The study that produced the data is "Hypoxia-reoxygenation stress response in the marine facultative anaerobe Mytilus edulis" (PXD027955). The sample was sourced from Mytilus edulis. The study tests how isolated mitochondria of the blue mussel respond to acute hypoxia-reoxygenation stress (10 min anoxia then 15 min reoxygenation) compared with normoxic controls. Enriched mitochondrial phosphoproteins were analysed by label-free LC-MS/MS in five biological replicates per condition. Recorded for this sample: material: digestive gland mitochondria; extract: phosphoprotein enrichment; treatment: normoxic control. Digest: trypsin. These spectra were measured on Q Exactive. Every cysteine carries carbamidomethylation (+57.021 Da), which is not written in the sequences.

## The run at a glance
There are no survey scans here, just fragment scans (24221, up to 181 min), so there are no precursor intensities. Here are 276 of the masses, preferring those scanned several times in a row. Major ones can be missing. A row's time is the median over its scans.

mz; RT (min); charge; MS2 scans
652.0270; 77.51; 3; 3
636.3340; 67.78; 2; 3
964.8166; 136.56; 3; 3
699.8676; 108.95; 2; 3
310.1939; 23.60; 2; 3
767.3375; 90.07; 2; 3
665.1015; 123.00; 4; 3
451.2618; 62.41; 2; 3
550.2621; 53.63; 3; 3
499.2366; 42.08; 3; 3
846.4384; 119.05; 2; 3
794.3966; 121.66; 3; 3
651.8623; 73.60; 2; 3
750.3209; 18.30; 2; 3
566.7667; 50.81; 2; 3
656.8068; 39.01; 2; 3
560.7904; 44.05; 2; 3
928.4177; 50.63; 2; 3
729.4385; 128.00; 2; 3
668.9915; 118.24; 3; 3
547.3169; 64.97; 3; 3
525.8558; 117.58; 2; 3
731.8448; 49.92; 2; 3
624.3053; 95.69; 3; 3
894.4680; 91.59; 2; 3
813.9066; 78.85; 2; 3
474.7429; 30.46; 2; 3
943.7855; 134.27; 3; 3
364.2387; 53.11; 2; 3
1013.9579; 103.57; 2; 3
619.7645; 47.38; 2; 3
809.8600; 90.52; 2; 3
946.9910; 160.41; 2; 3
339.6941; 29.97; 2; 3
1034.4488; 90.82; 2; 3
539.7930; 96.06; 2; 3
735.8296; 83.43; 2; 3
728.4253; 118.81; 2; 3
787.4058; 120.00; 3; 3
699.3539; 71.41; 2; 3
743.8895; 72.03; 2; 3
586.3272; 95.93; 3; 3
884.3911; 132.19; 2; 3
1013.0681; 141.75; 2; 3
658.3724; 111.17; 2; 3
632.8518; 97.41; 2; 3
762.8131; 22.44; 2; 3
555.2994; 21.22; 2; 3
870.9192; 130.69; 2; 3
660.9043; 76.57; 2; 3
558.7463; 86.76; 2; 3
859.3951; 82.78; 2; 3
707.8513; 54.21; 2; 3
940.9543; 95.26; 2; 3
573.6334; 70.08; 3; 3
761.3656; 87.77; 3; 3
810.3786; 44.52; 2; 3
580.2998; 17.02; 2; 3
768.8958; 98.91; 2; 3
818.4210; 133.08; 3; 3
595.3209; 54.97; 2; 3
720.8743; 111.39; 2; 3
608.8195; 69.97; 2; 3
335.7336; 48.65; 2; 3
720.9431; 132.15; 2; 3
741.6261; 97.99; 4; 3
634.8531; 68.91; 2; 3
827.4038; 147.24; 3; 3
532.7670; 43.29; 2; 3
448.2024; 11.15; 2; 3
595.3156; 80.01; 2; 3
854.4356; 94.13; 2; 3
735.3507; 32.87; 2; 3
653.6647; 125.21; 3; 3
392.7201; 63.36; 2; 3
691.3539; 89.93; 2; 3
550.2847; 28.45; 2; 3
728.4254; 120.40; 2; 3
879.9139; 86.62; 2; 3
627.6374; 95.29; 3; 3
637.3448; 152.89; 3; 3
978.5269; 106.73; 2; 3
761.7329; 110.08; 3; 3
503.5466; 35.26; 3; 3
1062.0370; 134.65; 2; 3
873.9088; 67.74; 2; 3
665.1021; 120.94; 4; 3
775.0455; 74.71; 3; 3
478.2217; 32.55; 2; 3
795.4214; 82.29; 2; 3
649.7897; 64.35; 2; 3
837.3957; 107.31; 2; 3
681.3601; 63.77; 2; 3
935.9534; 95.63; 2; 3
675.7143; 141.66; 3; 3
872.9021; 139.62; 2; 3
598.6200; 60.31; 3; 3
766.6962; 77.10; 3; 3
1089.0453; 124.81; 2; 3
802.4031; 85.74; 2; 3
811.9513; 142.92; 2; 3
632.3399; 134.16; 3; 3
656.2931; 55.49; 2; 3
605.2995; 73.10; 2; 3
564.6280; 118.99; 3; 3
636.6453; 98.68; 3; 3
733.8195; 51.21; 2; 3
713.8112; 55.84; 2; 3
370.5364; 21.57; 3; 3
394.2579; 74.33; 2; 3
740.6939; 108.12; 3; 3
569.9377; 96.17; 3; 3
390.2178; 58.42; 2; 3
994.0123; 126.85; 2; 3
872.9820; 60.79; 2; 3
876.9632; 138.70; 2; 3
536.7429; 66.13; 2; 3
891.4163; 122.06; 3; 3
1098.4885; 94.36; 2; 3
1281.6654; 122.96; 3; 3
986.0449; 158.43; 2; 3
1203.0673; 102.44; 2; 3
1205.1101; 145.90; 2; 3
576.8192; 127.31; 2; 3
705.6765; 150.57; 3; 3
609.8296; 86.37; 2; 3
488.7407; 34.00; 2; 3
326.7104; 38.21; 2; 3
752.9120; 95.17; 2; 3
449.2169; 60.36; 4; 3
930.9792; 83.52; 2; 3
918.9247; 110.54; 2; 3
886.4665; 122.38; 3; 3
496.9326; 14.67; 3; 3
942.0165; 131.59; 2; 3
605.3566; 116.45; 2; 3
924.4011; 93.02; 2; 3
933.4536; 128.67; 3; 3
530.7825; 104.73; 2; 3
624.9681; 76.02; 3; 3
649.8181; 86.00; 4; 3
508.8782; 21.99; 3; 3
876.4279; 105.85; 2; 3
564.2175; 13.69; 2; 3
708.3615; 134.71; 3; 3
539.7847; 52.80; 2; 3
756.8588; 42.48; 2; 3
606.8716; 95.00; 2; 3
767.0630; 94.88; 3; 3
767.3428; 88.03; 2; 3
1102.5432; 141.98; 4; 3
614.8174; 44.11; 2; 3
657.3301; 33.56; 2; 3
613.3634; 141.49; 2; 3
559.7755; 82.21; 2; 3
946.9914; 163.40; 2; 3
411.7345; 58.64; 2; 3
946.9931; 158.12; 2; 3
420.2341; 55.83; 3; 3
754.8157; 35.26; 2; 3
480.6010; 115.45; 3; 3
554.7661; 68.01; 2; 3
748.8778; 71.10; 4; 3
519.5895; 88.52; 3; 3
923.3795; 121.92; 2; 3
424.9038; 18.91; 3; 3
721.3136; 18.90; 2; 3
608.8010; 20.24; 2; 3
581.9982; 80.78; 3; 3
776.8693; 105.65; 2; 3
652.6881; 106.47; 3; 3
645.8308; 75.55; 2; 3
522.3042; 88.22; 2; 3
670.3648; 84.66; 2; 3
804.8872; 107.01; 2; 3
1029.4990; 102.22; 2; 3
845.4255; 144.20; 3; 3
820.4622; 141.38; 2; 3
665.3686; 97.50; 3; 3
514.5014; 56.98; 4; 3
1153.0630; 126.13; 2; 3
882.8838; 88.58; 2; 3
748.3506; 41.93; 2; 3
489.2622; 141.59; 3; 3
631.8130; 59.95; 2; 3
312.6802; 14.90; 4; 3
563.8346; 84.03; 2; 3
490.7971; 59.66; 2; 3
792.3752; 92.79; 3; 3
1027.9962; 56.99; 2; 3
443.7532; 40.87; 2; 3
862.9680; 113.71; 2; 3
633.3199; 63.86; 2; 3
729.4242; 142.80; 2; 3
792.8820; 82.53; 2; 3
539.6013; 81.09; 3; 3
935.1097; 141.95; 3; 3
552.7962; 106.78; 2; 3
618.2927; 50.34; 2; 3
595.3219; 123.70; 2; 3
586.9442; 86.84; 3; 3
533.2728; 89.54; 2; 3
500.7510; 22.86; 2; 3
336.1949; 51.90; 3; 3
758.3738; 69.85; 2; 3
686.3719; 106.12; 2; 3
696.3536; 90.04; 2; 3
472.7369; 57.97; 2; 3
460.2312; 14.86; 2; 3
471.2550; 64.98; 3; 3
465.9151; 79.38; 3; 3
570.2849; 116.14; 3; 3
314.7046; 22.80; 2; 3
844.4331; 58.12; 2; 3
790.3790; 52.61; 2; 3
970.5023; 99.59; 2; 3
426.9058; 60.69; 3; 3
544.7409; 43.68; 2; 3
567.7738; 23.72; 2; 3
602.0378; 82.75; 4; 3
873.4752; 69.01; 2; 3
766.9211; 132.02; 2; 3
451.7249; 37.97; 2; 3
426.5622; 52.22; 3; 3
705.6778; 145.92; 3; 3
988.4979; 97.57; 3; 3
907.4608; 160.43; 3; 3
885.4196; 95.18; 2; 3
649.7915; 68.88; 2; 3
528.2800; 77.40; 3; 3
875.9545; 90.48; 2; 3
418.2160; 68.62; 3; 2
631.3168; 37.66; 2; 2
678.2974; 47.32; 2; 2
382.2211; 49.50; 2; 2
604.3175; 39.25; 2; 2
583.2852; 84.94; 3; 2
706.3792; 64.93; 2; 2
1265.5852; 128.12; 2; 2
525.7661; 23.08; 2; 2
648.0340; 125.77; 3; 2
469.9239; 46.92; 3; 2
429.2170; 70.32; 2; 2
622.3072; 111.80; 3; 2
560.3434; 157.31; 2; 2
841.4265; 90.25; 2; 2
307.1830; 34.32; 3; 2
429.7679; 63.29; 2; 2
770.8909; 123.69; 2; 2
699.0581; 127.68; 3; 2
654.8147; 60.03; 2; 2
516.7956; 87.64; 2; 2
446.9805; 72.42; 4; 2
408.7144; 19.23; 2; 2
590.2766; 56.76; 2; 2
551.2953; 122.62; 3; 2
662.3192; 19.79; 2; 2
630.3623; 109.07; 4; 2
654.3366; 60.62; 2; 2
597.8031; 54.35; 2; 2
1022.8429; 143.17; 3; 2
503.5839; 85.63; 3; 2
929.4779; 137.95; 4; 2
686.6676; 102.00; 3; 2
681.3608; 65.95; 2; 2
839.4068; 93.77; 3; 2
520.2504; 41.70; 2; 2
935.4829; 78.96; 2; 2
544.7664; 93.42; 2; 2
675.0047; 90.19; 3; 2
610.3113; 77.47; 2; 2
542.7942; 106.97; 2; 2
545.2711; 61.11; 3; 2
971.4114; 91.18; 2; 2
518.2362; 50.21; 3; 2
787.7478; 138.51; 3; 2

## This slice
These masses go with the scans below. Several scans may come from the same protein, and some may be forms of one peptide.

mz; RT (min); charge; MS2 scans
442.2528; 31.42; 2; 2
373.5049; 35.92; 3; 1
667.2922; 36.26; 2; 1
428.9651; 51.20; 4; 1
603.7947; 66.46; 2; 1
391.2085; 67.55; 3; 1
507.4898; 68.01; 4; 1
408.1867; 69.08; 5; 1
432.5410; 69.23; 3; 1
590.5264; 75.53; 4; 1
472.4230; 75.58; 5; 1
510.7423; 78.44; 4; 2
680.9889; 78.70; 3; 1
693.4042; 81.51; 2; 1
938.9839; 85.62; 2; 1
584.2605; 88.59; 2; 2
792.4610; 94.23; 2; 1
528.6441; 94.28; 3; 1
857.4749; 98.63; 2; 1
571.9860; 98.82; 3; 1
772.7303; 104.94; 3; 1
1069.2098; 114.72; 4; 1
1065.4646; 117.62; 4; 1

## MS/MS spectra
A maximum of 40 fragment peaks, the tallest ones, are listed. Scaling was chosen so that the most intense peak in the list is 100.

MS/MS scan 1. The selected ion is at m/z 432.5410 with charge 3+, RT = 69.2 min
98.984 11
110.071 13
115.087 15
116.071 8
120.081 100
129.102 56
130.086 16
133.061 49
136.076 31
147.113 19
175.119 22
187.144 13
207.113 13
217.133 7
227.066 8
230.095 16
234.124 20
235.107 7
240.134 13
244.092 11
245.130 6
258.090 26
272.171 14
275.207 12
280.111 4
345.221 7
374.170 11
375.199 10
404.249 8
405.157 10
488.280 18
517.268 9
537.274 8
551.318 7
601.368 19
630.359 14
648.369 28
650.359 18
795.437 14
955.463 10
Ranked matches:
1. DQPCFPFEKK [secure, 99%]
From: Galectin domain-containing protein (MEDL_66897, A0A8S3VNS3)
Fragment ions: [(147.113, "y1"), (275.207, "y2"), (404.249, "y3"), (551.318, "y4"), (648.369, "y5"), (795.437, "y6"), (955.463, "y7"), (244.092, "b2"), (129.102, "y1-H2O"), (130.086, "y1-NH3"), (630.359, "y5-H2O"), (227.066, "b2-NH3"), (374.170, "internal PFE"), (405.157, "internal PCF"), (120.081, "imm(F)")]

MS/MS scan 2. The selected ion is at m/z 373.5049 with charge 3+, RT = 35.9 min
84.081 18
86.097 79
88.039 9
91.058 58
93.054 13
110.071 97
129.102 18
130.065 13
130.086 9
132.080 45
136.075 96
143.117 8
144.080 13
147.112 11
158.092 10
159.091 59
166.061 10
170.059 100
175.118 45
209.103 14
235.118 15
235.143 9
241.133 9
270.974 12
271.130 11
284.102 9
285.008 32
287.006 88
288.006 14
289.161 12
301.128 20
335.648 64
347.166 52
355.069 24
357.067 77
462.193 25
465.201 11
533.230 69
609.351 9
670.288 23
Ranked matches:
1. WVYHADGDR [secure, 99%]
From: UspA domain-containing protein (MEDL_14595, A0A8S3QZ01)
Fragment ions: [(175.118, "y1"), (347.166, "y3"), (462.193, "y4"), (533.230, "y5"), (670.288, "y6"), (335.648, "y6++"), (158.092, "y1-NH3"), (209.103, "internal HA"), (301.128, "internal YH"), (88.039, "imm(D)"), (110.071, "imm(H)"), (136.075, "imm(Y)"), (159.091, "imm(W)")]

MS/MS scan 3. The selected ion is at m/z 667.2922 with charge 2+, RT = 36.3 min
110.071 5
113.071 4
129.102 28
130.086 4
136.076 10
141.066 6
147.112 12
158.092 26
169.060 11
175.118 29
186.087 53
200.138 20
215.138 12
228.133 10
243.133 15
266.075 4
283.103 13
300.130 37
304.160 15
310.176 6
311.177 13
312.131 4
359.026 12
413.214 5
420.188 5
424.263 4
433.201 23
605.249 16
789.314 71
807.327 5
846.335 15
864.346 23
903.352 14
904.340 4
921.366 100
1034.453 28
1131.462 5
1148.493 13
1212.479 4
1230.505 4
Ranked matches:
1. NANLGGW(ox)GDEER [probable, 90%]
From: Galectin domain-containing protein (MEDL_66897, A0A8S3VNS3)
Fragment ions: [(175.118, "y1"), (304.160, "y2"), (433.201, "y3"), (605.249, "y5"), (807.327, "y6"), (864.346, "y7"), (921.366, "y8"), (1034.453, "y9"), (1148.493, "y10"), (186.087, "b2"), (300.130, "b3"), (413.214, "b4"), (789.314, "y6-H2O"), (846.335, "y7-H2O"), (903.352, "y8-H2O"), (904.340, "y8-NH3"), (1131.462, "y10-NH3"), (169.060, "b2-NH3"), (283.103, "b3-NH3"), (158.092, "a2"), (200.138, "internal NL-CO"), (228.133, "internal NL")]

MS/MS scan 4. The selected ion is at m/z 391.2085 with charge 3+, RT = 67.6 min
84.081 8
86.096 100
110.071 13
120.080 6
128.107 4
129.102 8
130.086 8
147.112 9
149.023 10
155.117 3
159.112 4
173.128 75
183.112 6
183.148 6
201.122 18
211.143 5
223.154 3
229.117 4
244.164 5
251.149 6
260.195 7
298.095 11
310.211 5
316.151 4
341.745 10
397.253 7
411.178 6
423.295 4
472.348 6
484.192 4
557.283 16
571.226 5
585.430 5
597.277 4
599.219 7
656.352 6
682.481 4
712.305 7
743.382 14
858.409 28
Ranked matches:
1. LSLDSVCHLK [secure, 99%]
From: Galectin domain-containing protein (MEDL_66897, A0A8S3VNS3)
Fragment ions: [(147.112, "y1"), (260.195, "y2"), (397.253, "y3"), (557.283, "y4"), (656.352, "y5"), (743.382, "y6"), (858.409, "y7"), (201.122, "b2"), (129.102, "y1-H2O"), (130.086, "y1-NH3"), (183.112, "b2-H2O"), (173.128, "a2"), (223.154, "internal HL-CO"), (229.117, "internal LD"), (251.149, "internal HL"), (298.095, "internal CH"), (316.151, "internal SLD"), (411.178, "internal CHL"), (484.192, "internal SVCH"), (84.081, "imm(K-NH3)"), (86.096, "imm(L/I)"), (110.071, "imm(H)")]

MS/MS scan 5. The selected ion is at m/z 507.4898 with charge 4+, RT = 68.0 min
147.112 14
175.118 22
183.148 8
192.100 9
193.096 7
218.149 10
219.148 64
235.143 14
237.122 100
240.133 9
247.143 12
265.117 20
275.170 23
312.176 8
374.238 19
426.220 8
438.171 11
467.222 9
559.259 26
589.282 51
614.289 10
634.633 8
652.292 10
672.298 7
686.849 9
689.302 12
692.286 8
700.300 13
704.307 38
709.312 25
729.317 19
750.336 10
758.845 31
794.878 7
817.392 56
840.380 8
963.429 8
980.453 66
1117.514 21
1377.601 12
Ranked matches:
1. FVTYVNGEHYIDYNHR [secure, 99%]
From: Galectin domain-containing protein (MEDL_66897, A0A8S3VNS3)
Fragment ions: [(175.118, "y1"), (312.176, "y2"), (426.220, "y3"), (589.282, "y4"), (704.307, "y5"), (817.392, "y6"), (980.453, "y7"), (1117.514, "y8"), (559.259, "y8++"), (652.292, "y10++"), (709.312, "y11++"), (758.845, "y12++"), (840.380, "y13++"), (247.143, "b2"), (963.429, "y7-NH3"), (700.300, "y11-H2O++"), (750.336, "y12-NH3++"), (219.148, "a2"), (237.122, "internal TY-CO"), (265.117, "internal TY"), (438.171, "internal NGEH")]

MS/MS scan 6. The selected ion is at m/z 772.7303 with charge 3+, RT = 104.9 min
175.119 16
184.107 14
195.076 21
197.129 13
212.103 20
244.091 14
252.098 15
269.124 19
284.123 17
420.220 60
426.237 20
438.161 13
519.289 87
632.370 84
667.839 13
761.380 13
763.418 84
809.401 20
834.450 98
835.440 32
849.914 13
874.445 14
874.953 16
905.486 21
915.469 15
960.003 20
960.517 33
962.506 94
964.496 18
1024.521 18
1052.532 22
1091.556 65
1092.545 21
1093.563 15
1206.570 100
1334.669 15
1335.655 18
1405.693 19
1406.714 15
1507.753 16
Ranked matches:
1. NPGEGIIQTAKDEGAAMIVTGSR as its M+1 isotope [secure, 98%]
From: UspA domain-containing protein (MEDL_14595, A0A8S3QZ01)
Fragment ions: [(175.119, "y1"), (420.220, "y4"), (519.289, "y5"), (632.370, "y6"), (763.418, "y7"), (834.450, "y8"), (905.486, "y9"), (962.506, "y10"), (1091.556, "y11"), (1206.570, "y12"), (1334.669, "y13"), (667.839, "y13++"), (1405.693, "y14"), (874.445, "y17++"), (1052.532, "y21++"), (212.103, "b2"), (269.124, "b3"), (1092.545, "y22-NH3++"), (195.076, "b2-NH3"), (252.098, "b3-NH3"), (438.161, "b5-NH3"), (1335.655, "b13-H2O"), (184.107, "a2"), (244.091, "internal GEG"), (284.123, "internal PGE"), (874.953, "y17++ iso1")]

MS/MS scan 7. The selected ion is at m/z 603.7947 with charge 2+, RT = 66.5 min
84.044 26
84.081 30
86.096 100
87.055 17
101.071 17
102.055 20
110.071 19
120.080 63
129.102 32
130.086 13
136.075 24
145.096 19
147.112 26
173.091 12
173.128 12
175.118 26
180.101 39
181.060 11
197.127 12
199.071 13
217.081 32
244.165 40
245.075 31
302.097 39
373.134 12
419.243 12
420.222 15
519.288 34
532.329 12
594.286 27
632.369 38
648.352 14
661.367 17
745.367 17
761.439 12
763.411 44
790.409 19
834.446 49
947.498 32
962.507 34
Ranked matches:
1. DEGAAMIVTGSR [secure, 99%]
From: UspA domain-containing protein (MEDL_14595, A0A8S3QZ01)
Fragment ions: [(175.118, "y1"), (420.222, "y4"), (519.288, "y5"), (632.369, "y6"), (763.411, "y7"), (834.446, "y8"), (962.507, "y10"), (245.075, "b2"), (302.097, "b3"), (373.134, "b4"), (217.081, "a2"), (84.044, "imm(E-H2O)"), (86.096, "imm(L/I)"), (102.055, "imm(E)")]

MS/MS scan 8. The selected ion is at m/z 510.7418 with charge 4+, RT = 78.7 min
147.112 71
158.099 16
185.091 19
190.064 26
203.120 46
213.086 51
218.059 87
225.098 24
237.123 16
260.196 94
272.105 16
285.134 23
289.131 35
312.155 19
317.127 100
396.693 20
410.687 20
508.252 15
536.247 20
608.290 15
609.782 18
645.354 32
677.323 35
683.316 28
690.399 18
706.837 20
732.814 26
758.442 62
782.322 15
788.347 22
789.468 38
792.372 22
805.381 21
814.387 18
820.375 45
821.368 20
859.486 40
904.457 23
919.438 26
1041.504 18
Ranked matches:
1. CGVPDVSHFHVQGNMDIK [secure, 99%]
From: Galectin domain-containing protein (MEDL_66897, A0A8S3VNS3)
Fragment ions: [(147.112, "y1"), (260.196, "y2"), (677.323, "y6"), (805.381, "y7"), (904.457, "y8"), (1041.504, "y9"), (706.837, "y12++"), (608.290, "y16+++"), (218.059, "b2"), (317.127, "b3"), (788.347, "y7-NH3"), (190.064, "a2"), (289.131, "a3"), (185.091, "internal PD-CO"), (213.086, "internal PD"), (225.098, "internal SH"), (285.134, "internal HF"), (312.155, "internal VPD"), (536.247, "internal PDVSH"), (683.316, "internal PDVSHF")]

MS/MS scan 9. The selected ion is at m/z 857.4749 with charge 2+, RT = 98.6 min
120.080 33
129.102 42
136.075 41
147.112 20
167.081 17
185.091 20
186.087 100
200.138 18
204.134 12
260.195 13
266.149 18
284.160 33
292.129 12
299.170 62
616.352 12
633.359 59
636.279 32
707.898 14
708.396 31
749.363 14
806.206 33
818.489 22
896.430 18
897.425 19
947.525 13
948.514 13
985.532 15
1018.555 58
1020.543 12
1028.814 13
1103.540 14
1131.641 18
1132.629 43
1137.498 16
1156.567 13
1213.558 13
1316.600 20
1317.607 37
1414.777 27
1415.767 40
Ranked matches:
1. ADIPSVIAEGKPFEIK [secure, 99%]
From: Galectin domain-containing protein (MEDL_66897, A0A8S3VNS3)
Fragment ions: [(147.112, "y1"), (260.195, "y2"), (633.359, "y5"), (818.489, "y7"), (947.525, "y8"), (1018.555, "y9"), (1131.641, "y10"), (1414.777, "y13"), (707.898, "y13++"), (129.102, "y1-H2O"), (266.149, "internal PSV-H2O"), (284.160, "internal PSV"), (120.080, "imm(F)")]

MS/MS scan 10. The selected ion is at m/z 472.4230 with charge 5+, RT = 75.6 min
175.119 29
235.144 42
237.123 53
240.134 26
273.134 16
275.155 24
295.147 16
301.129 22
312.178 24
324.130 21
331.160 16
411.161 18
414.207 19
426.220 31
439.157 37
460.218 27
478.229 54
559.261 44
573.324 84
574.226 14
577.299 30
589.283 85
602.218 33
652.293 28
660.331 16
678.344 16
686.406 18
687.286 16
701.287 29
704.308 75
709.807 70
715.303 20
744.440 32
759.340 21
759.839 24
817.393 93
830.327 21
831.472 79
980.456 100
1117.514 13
Against scan 5, the neutral mass is about 331.15 Da heavier. Recurring here: that scan's y3, y4, y5, y6, y7, y8, y8++ and y10++.
Ranked matches:
1. SDKFVTYVN(deam)GEHYIDYNHR [secure, 99%]
From: Galectin domain-containing protein (MEDL_66897, A0A8S3VNS3)
Fragment ions: [(175.119, "y1"), (312.178, "y2"), (426.220, "y3"), (589.283, "y4"), (295.147, "y4++"), (704.308, "y5"), (817.393, "y6"), (273.134, "y6+++"), (980.456, "y7"), (1117.514, "y8"), (559.261, "y8++"), (652.293, "y10++"), (709.807, "y11++"), (759.340, "y12++"), (331.160, "b3"), (478.229, "b4"), (577.299, "b5"), (678.344, "b6"), (460.218, "b12+++"), (687.286, "y5-NH3"), (701.287, "y11-NH3++"), (660.331, "b6-H2O"), (301.129, "internal HY"), (324.130, "internal GEH"), (439.157, "internal N(deam)GEH"), (759.839, "y12++ iso1")]

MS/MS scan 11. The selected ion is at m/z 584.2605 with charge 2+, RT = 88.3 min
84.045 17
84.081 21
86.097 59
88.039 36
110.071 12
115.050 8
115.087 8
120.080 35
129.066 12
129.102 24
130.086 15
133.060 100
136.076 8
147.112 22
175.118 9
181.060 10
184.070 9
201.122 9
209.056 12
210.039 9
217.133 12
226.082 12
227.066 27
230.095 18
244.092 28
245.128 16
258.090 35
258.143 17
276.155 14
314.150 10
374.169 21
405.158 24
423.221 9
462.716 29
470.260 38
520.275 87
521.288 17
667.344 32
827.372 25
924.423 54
Compared with scan 1, the neutral mass is about 128.09 Da lighter. The peaks in common include scan 1's b2 and y1. Moved by the same mass: scan 1's y3 to 276.155 (y2 here), y4 to 423.221 (y3 here), y5 to 520.275 (y4 here), y6 to 667.344 (y5 here), y7 to 827.372 (y6 here).
Ranked matches:
1. DQPCFPFEK [secure, 99%]
From: Galectin domain-containing protein (MEDL_66897, A0A8S3VNS3)
Fragment ions: [(147.112, "y1"), (276.155, "y2"), (423.221, "y3"), (520.275, "y4"), (667.344, "y5"), (827.372, "y6"), (924.423, "y7"), (462.716, "y7++"), (244.092, "b2"), (129.102, "y1-H2O"), (130.086, "y1-NH3"), (258.143, "y2-H2O"), (226.082, "b2-H2O"), (227.066, "b2-NH3"), (88.039, "a1"), (217.133, "internal FP-CO"), (230.095, "internal PC-CO"), (245.128, "internal FP"), (258.090, "internal PC"), (374.169, "internal PFE"), (405.158, "internal PCF"), (84.045, "imm(E-H2O)"), (84.081, "imm(K-NH3)"), (120.080, "imm(F)")]

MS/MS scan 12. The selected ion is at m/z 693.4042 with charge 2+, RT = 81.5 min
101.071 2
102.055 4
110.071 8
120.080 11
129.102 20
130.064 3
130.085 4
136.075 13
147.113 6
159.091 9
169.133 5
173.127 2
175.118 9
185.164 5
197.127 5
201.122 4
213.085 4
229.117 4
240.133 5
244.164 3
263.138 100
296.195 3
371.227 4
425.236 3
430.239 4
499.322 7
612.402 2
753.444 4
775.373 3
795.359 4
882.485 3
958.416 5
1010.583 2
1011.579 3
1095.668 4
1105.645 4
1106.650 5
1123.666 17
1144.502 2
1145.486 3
Ranked matches:
1. KLEKPVVESLPF [favoured, 75%]
From: Galectin domain-containing protein (MEDL_66897, A0A8S3VNS3), if the peptide is right
Fragment ions: [(263.138, "y2"), (371.227, "b3"), (499.322, "b4"), (1010.583, "b9"), (1123.666, "b10"), (1106.650, "b10-NH3"), (1095.668, "a10"), (169.133, "internal PV-CO"), (173.127, "internal SL-CO"), (197.127, "internal PV"), (201.122, "internal SL"), (229.117, "internal VE"), (296.195, "internal PVV"), (425.236, "internal PVVE"), (102.055, "imm(E)"), (120.080, "imm(F)")]

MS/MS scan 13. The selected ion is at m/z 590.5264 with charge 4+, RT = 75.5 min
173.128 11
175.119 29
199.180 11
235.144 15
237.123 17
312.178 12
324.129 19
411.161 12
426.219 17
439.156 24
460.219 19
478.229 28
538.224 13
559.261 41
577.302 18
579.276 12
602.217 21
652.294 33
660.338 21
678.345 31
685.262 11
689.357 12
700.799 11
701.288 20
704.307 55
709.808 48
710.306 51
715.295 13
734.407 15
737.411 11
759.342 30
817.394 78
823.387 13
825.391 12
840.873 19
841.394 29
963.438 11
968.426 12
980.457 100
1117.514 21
Ranked matches:
1. SDKFVTYVN(deam)GEHYIDYNHR as its M+1 isotope [probable, 90%]
From: Galectin domain-containing protein (MEDL_66897, A0A8S3VNS3)
Fragment ions: [(175.119, "y1"), (312.178, "y2"), (426.219, "y3"), (704.307, "y5"), (817.394, "y6"), (980.457, "y7"), (1117.514, "y8"), (559.261, "y8++"), (652.294, "y10++"), (709.808, "y11++"), (759.342, "y12++"), (840.873, "y13++"), (478.229, "b4"), (577.302, "b5"), (678.345, "b6"), (460.219, "b12+++"), (963.438, "y7-NH3"), (700.799, "y11-H2O++"), (701.288, "y11-NH3++"), (660.338, "b6-H2O"), (324.129, "internal GEH"), (439.156, "internal N(deam)GEH"), (710.306, "y11++ iso1")]

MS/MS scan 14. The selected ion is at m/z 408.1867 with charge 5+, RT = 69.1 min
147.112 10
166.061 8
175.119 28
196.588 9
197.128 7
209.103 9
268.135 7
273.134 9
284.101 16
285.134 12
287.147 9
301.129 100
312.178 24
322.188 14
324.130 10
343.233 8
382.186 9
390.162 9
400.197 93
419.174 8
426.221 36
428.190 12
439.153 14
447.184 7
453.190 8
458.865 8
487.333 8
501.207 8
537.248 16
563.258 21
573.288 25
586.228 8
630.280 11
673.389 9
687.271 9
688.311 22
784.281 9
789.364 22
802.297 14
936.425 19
Ranked matches:
1. YHVYVN(deam)GEHFTDFNHR as its M+1 isotope [probable, 90%]
From: Galectin domain-containing protein (MEDL_66897, A0A8S3VNS3)
Fragment ions: [(175.119, "y1"), (312.178, "y2"), (426.221, "y3"), (573.288, "y4"), (287.147, "y4++"), (688.311, "y5"), (789.364, "y6"), (936.425, "y7"), (537.248, "y8++"), (630.280, "y10++"), (458.865, "y11+++"), (301.129, "b2"), (400.197, "b3"), (563.258, "b4"), (382.186, "b3-H2O"), (273.134, "a2"), (285.134, "internal HF"), (324.130, "internal GEH"), (439.153, "internal N(deam)GEH"), (501.207, "internal HFTD")]

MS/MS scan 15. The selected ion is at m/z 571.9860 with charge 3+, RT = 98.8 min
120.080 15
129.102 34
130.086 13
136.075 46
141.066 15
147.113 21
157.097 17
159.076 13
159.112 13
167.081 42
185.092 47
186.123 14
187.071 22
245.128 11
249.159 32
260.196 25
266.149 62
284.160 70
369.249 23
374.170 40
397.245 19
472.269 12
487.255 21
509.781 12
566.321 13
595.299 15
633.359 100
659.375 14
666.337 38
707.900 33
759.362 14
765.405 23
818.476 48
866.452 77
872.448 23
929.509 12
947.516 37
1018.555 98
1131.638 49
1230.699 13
Same neutral mass as scan 9, at another charge and at about the same time. Recurring here: scan 9's y1, y2, y5, y7, y8, y9, y10 and y13++.
Ranked matches:
1. ADIPSVIAEGKPFEIK [secure, 99%]
From: Galectin domain-containing protein (MEDL_66897, A0A8S3VNS3)
Fragment ions: [(147.113, "y1"), (260.196, "y2"), (633.359, "y5"), (818.476, "y7"), (947.516, "y8"), (1018.555, "y9"), (509.781, "y9++"), (1131.638, "y10"), (566.321, "y10++"), (1230.699, "y11"), (659.375, "y12++"), (707.900, "y13++"), (472.269, "y13+++"), (187.071, "b2"), (129.102, "y1-H2O"), (130.086, "y1-NH3"), (929.509, "y8-H2O"), (159.076, "a2"), (157.097, "internal PS-CO"), (167.081, "internal PS-H2O"), (185.092, "internal PS"), (186.123, "internal GK"), (245.128, "internal PF"), (266.149, "internal PSV-H2O"), (284.160, "internal PSV"), (374.170, "internal PFE"), (397.245, "internal IPSV"), (487.255, "internal PFEI"), (120.080, "imm(F)")]
Further peaks fit a co-eluting peptide: YLTVACIFR (2+), giving y4 595.299, y5 666.337, y6 765.405, y7 866.452

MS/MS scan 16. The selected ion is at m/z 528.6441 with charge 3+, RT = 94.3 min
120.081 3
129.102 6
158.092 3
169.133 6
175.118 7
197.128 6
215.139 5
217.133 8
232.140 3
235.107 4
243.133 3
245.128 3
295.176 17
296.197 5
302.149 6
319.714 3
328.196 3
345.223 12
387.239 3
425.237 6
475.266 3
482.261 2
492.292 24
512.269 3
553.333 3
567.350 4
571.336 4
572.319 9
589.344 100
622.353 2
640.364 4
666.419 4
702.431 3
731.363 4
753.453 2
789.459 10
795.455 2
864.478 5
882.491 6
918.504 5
Ranked matches:
1. LEKPVVESLPFGLR [secure, 99%]
From: Galectin domain-containing protein (MEDL_66897, A0A8S3VNS3)
Fragment ions: [(175.118, "y1"), (345.223, "y3"), (492.292, "y4"), (589.344, "y5"), (295.176, "y5++"), (702.431, "y6"), (789.459, "y7"), (918.504, "y8"), (243.133, "b2"), (567.350, "b5"), (666.419, "b6"), (795.455, "b7"), (882.491, "b8"), (158.092, "y1-NH3"), (328.196, "y3-NH3"), (475.266, "y4-NH3"), (572.319, "y5-NH3"), (864.478, "b8-H2O"), (215.139, "a2"), (169.133, "internal PV-CO"), (197.128, "internal PV"), (217.133, "internal PF-CO"), (245.128, "internal PF"), (296.197, "internal PVV"), (302.149, "internal PFG"), (425.237, "internal PVVE"), (512.269, "internal PVVES"), (120.081, "imm(F)")]

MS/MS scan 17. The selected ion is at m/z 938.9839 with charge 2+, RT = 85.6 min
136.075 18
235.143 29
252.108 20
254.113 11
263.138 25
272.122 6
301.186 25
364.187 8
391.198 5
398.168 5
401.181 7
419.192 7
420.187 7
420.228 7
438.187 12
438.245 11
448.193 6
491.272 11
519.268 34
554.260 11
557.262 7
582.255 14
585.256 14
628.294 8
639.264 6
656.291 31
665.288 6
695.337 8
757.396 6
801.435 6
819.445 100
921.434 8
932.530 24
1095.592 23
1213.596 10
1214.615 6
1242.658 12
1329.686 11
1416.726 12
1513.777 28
Ranked matches:
1. VYTPSSFYIPNGLHPGK [secure, 99%]
From: a variant or close relative of Galectin domain-containing protein (MEDL_66897, A0A8S3VNS3)
Fragment ions: [(301.186, "y3"), (438.245, "y4"), (819.445, "y8"), (932.530, "y9"), (1095.592, "y10"), (1242.658, "y11"), (1329.686, "y12"), (1416.726, "y13"), (1513.777, "y14"), (757.396, "y14++"), (263.138, "b2"), (364.187, "b3"), (235.143, "a2"), (254.113, "internal PSS-H2O"), (272.122, "internal PSS"), (398.168, "internal SFY"), (419.192, "internal PSSF"), (519.268, "internal PNGLH"), (582.255, "internal PSSFY"), (695.337, "internal PSSFYI"), (136.075, "imm(Y)")]

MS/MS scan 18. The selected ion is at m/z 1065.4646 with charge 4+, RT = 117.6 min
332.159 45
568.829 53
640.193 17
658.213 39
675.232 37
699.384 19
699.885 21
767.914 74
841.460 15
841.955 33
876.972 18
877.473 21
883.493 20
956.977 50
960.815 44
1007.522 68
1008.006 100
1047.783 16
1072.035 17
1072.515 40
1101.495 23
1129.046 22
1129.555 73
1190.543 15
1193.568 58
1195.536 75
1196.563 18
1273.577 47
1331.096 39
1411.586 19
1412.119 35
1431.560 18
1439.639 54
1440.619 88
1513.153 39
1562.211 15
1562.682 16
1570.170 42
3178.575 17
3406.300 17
Ranked matches:
1. GAGMDNEPFSINFGCDCENETCAFHFNPRPNEGVVIR as its M+1 isotope [probable, 90%]
From: Galectin domain-containing protein (MEDL_66897, A0A8S3VNS3)
Fragment ions: [(883.493, "y8"), (568.829, "y10++"), (699.384, "y12++"), (767.914, "y13++"), (841.460, "y14++"), (876.972, "y15++"), (956.977, "y16++"), (1007.522, "y17++"), (1072.035, "y18++"), (1129.046, "y19++"), (1193.568, "y20++"), (1273.577, "y21++"), (1331.096, "y22++"), (1439.639, "y24++"), (1513.153, "y25++"), (1570.170, "y26++"), (675.232, "b7"), (658.213, "b7-NH3"), (332.159, "internal PFS"), (699.885, "y12++ iso1"), (841.955, "y14++ iso1"), (877.473, "y15++ iso1"), (1129.555, "y19++ iso1")]

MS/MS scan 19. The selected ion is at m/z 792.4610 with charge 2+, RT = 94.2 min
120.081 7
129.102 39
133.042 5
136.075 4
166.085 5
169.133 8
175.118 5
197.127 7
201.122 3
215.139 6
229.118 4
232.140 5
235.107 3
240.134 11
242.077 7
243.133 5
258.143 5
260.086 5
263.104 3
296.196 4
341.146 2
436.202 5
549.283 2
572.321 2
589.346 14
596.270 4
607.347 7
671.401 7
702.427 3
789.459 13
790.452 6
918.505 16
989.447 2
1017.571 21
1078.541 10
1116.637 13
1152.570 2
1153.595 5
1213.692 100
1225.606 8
The same neutral mass as scan 16, in a different charge state and at about the same time. Shared peaks include scan 16's b2, y1, y5, y6, y7 and y8.
Ranked matches:
1. LEKPVVESLPFGLR [secure, 99%]
From: Galectin domain-containing protein (MEDL_66897, A0A8S3VNS3)
Fragment ions: [(175.118, "y1"), (589.346, "y5"), (702.427, "y6"), (789.459, "y7"), (918.505, "y8"), (1017.571, "y9"), (1116.637, "y10"), (1213.692, "y11"), (607.347, "y11++"), (671.401, "y12++"), (243.133, "b2"), (572.321, "y5-NH3"), (215.139, "a2"), (169.133, "internal PV-CO"), (197.127, "internal PV"), (201.122, "internal SL"), (229.118, "internal VE"), (240.134, "internal EK-H2O"), (258.143, "internal EK"), (296.196, "internal PVV"), (120.081, "imm(F)")]

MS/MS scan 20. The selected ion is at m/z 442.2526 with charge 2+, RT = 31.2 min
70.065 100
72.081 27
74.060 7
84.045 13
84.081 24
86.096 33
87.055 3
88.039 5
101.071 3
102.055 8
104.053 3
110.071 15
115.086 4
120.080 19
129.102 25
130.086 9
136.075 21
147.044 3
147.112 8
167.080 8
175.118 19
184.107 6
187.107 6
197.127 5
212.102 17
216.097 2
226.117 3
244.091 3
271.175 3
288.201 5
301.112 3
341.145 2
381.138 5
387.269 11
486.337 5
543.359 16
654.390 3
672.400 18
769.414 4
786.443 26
Ranked matches:
1. PNEGVVIR [secure, 99%]
From: Galectin domain-containing protein (MEDL_66897, A0A8S3VNS3)
Fragment ions: [(175.118, "y1"), (288.201, "y2"), (387.269, "y3"), (486.337, "y4"), (543.359, "y5"), (672.400, "y6"), (786.443, "y7"), (212.102, "b2"), (341.145, "b3"), (271.175, "y2-NH3"), (654.390, "y6-H2O"), (769.414, "y7-NH3"), (381.138, "b4-NH3"), (184.107, "a2"), (216.097, "internal NE-CO"), (244.091, "internal NE"), (301.112, "internal NEG"), (70.065, "imm(P)"), (72.081, "imm(V)"), (84.045, "imm(E-H2O)"), (86.096, "imm(L/I)"), (87.055, "imm(N)"), (102.055, "imm(E)")]

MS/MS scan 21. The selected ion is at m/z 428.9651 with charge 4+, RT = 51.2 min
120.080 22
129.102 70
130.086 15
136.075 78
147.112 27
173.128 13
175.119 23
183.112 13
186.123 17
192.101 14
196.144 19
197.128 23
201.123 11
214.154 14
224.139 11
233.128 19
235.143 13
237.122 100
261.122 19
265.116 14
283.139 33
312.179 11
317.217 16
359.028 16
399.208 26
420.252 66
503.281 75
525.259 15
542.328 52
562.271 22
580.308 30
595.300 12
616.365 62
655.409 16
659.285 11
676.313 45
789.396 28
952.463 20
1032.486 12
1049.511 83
Ranked matches:
1. TYVN(deam)GKPYINYSHR [probable, 90%]
From: Galectin domain-containing protein (MEDL_66897, A0A8S3VNS3)
Fragment ions: [(175.119, "y1"), (312.179, "y2"), (399.208, "y3"), (562.271, "y4"), (676.313, "y5"), (789.396, "y6"), (952.463, "y7"), (1049.511, "y8"), (525.259, "y8++"), (265.116, "b2"), (659.285, "y5-NH3"), (1032.486, "y8-NH3"), (237.122, "a2"), (186.123, "internal GK"), (233.128, "internal PY-CO"), (261.122, "internal PY"), (136.075, "imm(Y)")]

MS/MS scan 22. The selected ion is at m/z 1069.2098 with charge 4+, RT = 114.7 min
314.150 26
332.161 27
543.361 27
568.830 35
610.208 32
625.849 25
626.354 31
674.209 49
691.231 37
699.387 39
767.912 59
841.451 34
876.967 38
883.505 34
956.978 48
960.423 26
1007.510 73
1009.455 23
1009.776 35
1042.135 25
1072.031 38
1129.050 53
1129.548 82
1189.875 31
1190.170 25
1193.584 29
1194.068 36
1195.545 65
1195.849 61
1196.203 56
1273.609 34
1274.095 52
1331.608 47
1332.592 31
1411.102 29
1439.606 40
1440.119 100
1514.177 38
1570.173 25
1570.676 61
Ranked matches:
1. GAGM(ox)DNEPFSINFGCDCENETCAFHFNPRPNEGVVIR [secure, 99%]
From: Galectin domain-containing protein (MEDL_66897, A0A8S3VNS3)
Fragment ions: [(543.361, "y5"), (883.505, "y8"), (568.830, "y10++"), (625.849, "y11++"), (699.387, "y12++"), (767.912, "y13++"), (841.451, "y14++"), (876.967, "y15++"), (956.978, "y16++"), (1007.510, "y17++"), (1072.031, "y18++"), (1129.050, "y19++"), (1193.584, "y20++"), (1273.609, "y21++"), (1411.102, "y23++"), (1439.606, "y24++"), (1570.173, "y26++"), (691.231, "b7"), (674.209, "b7-NH3"), (1332.592, "b13-CH4SO"), (314.150, "internal PFS-H2O"), (332.161, "internal PFS"), (626.354, "y11++ iso1"), (1129.548, "y19++ iso1"), (1440.119, "y24++ iso1"), (1570.676, "y26++ iso1")]

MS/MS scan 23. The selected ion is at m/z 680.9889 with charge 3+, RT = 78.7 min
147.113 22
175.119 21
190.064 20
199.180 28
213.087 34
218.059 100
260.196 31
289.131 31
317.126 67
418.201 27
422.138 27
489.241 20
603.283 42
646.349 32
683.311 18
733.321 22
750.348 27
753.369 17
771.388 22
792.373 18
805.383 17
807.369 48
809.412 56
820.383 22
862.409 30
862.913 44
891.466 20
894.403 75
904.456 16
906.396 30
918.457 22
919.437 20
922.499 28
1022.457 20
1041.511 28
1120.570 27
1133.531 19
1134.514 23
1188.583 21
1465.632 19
Ranked matches:
1. CGVPDVSHFHVQGNMDIK as its M+1 isotope [probable, 90%]
From: Galectin domain-containing protein (MEDL_66897, A0A8S3VNS3)
Fragment ions: [(147.113, "y1"), (260.196, "y2"), (805.383, "y7"), (904.456, "y8"), (1041.511, "y9"), (1188.583, "y10"), (862.409, "y15++"), (218.059, "b2"), (317.126, "b3"), (489.241, "y4-NH3"), (603.283, "y5-NH3"), (190.064, "a2"), (289.131, "a3"), (683.311, "internal PDVSHF"), (862.913, "y15++ iso1")]

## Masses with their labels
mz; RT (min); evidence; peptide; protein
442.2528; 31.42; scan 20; PNEGVVIR; Galectin domain-containing protein (A0A8S3VNS3)
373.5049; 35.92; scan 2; WVYHADGDR; UspA domain-containing protein (A0A8S3QZ01)
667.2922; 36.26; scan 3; NANLGGW(ox)GDEER; Galectin domain-containing protein (A0A8S3VNS3)
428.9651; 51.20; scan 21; TYVN(deam)GKPYINYSHR; Galectin domain-containing protein (A0A8S3VNS3)
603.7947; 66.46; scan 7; DEGAAMIVTGSR; UspA domain-containing protein (A0A8S3QZ01)
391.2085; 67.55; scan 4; LSLDSVCHLK; Galectin domain-containing protein (A0A8S3VNS3)
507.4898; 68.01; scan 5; FVTYVNGEHYIDYNHR; Galectin domain-containing protein (A0A8S3VNS3)
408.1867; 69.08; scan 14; YHVYVN(deam)GEHFTDFNHR as its M+1 isotope; Galectin domain-containing protein (A0A8S3VNS3)
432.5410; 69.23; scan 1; DQPCFPFEKK; Galectin domain-containing protein (A0A8S3VNS3)
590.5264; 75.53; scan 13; SDKFVTYVN(deam)GEHYIDYNHR as its M+1 isotope; Galectin domain-containing protein (A0A8S3VNS3)
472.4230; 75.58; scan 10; SDKFVTYVN(deam)GEHYIDYNHR; Galectin domain-containing protein (A0A8S3VNS3)
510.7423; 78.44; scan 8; CGVPDVSHFHVQGNMDIK; Galectin domain-containing protein (A0A8S3VNS3)
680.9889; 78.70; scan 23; CGVPDVSHFHVQGNMDIK as its M+1 isotope; Galectin domain-containing protein (A0A8S3VNS3)
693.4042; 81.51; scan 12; KLEKPVVESLPF (uncertain); Galectin domain-containing protein (A0A8S3VNS3), if the peptide is right
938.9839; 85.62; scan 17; VYTPSSFYIPNGLHPGK; a variant or close relative of Galectin domain-containing protein (A0A8S3VNS3)
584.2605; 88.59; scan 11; DQPCFPFEK; Galectin domain-containing protein (A0A8S3VNS3)
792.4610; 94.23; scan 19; LEKPVVESLPFGLR; Galectin domain-containing protein (A0A8S3VNS3)
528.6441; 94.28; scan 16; LEKPVVESLPFGLR; Galectin domain-containing protein (A0A8S3VNS3)
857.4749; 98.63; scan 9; ADIPSVIAEGKPFEIK; Galectin domain-containing protein (A0A8S3VNS3)
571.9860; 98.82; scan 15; ADIPSVIAEGKPFEIK; Galectin domain-containing protein (A0A8S3VNS3)
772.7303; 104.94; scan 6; NPGEGIIQTAKDEGAAMIVTGSR as its M+1 isotope; UspA domain-containing protein (A0A8S3QZ01)
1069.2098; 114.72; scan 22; GAGM(ox)DNEPFSINFGCDCENETCAFHFNPRPNEGVVIR; Galectin domain-containing protein (A0A8S3VNS3)
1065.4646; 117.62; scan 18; GAGMDNEPFSINFGCDCENETCAFHFNPRPNEGVVIR as its M+1 isotope; Galectin domain-containing protein (A0A8S3VNS3)

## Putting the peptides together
- Scans 1, 3, 4, 5, 8, 9, 10, 11, 13, 14, 15, 16, 17, 18, 19, 20, 21, 22 and 23: 14 peptides of Galectin domain-containing protein (MEDL_66897, A0A8S3VNS3) or of its close relatives. Scan 12 may belong here too.
- Scans 2, 6 and 7: 3 peptides of UspA domain-containing protein (MEDL_14595, A0A8S3QZ01). These scans cover residues 61-69 and 112-134 of its 166 residues.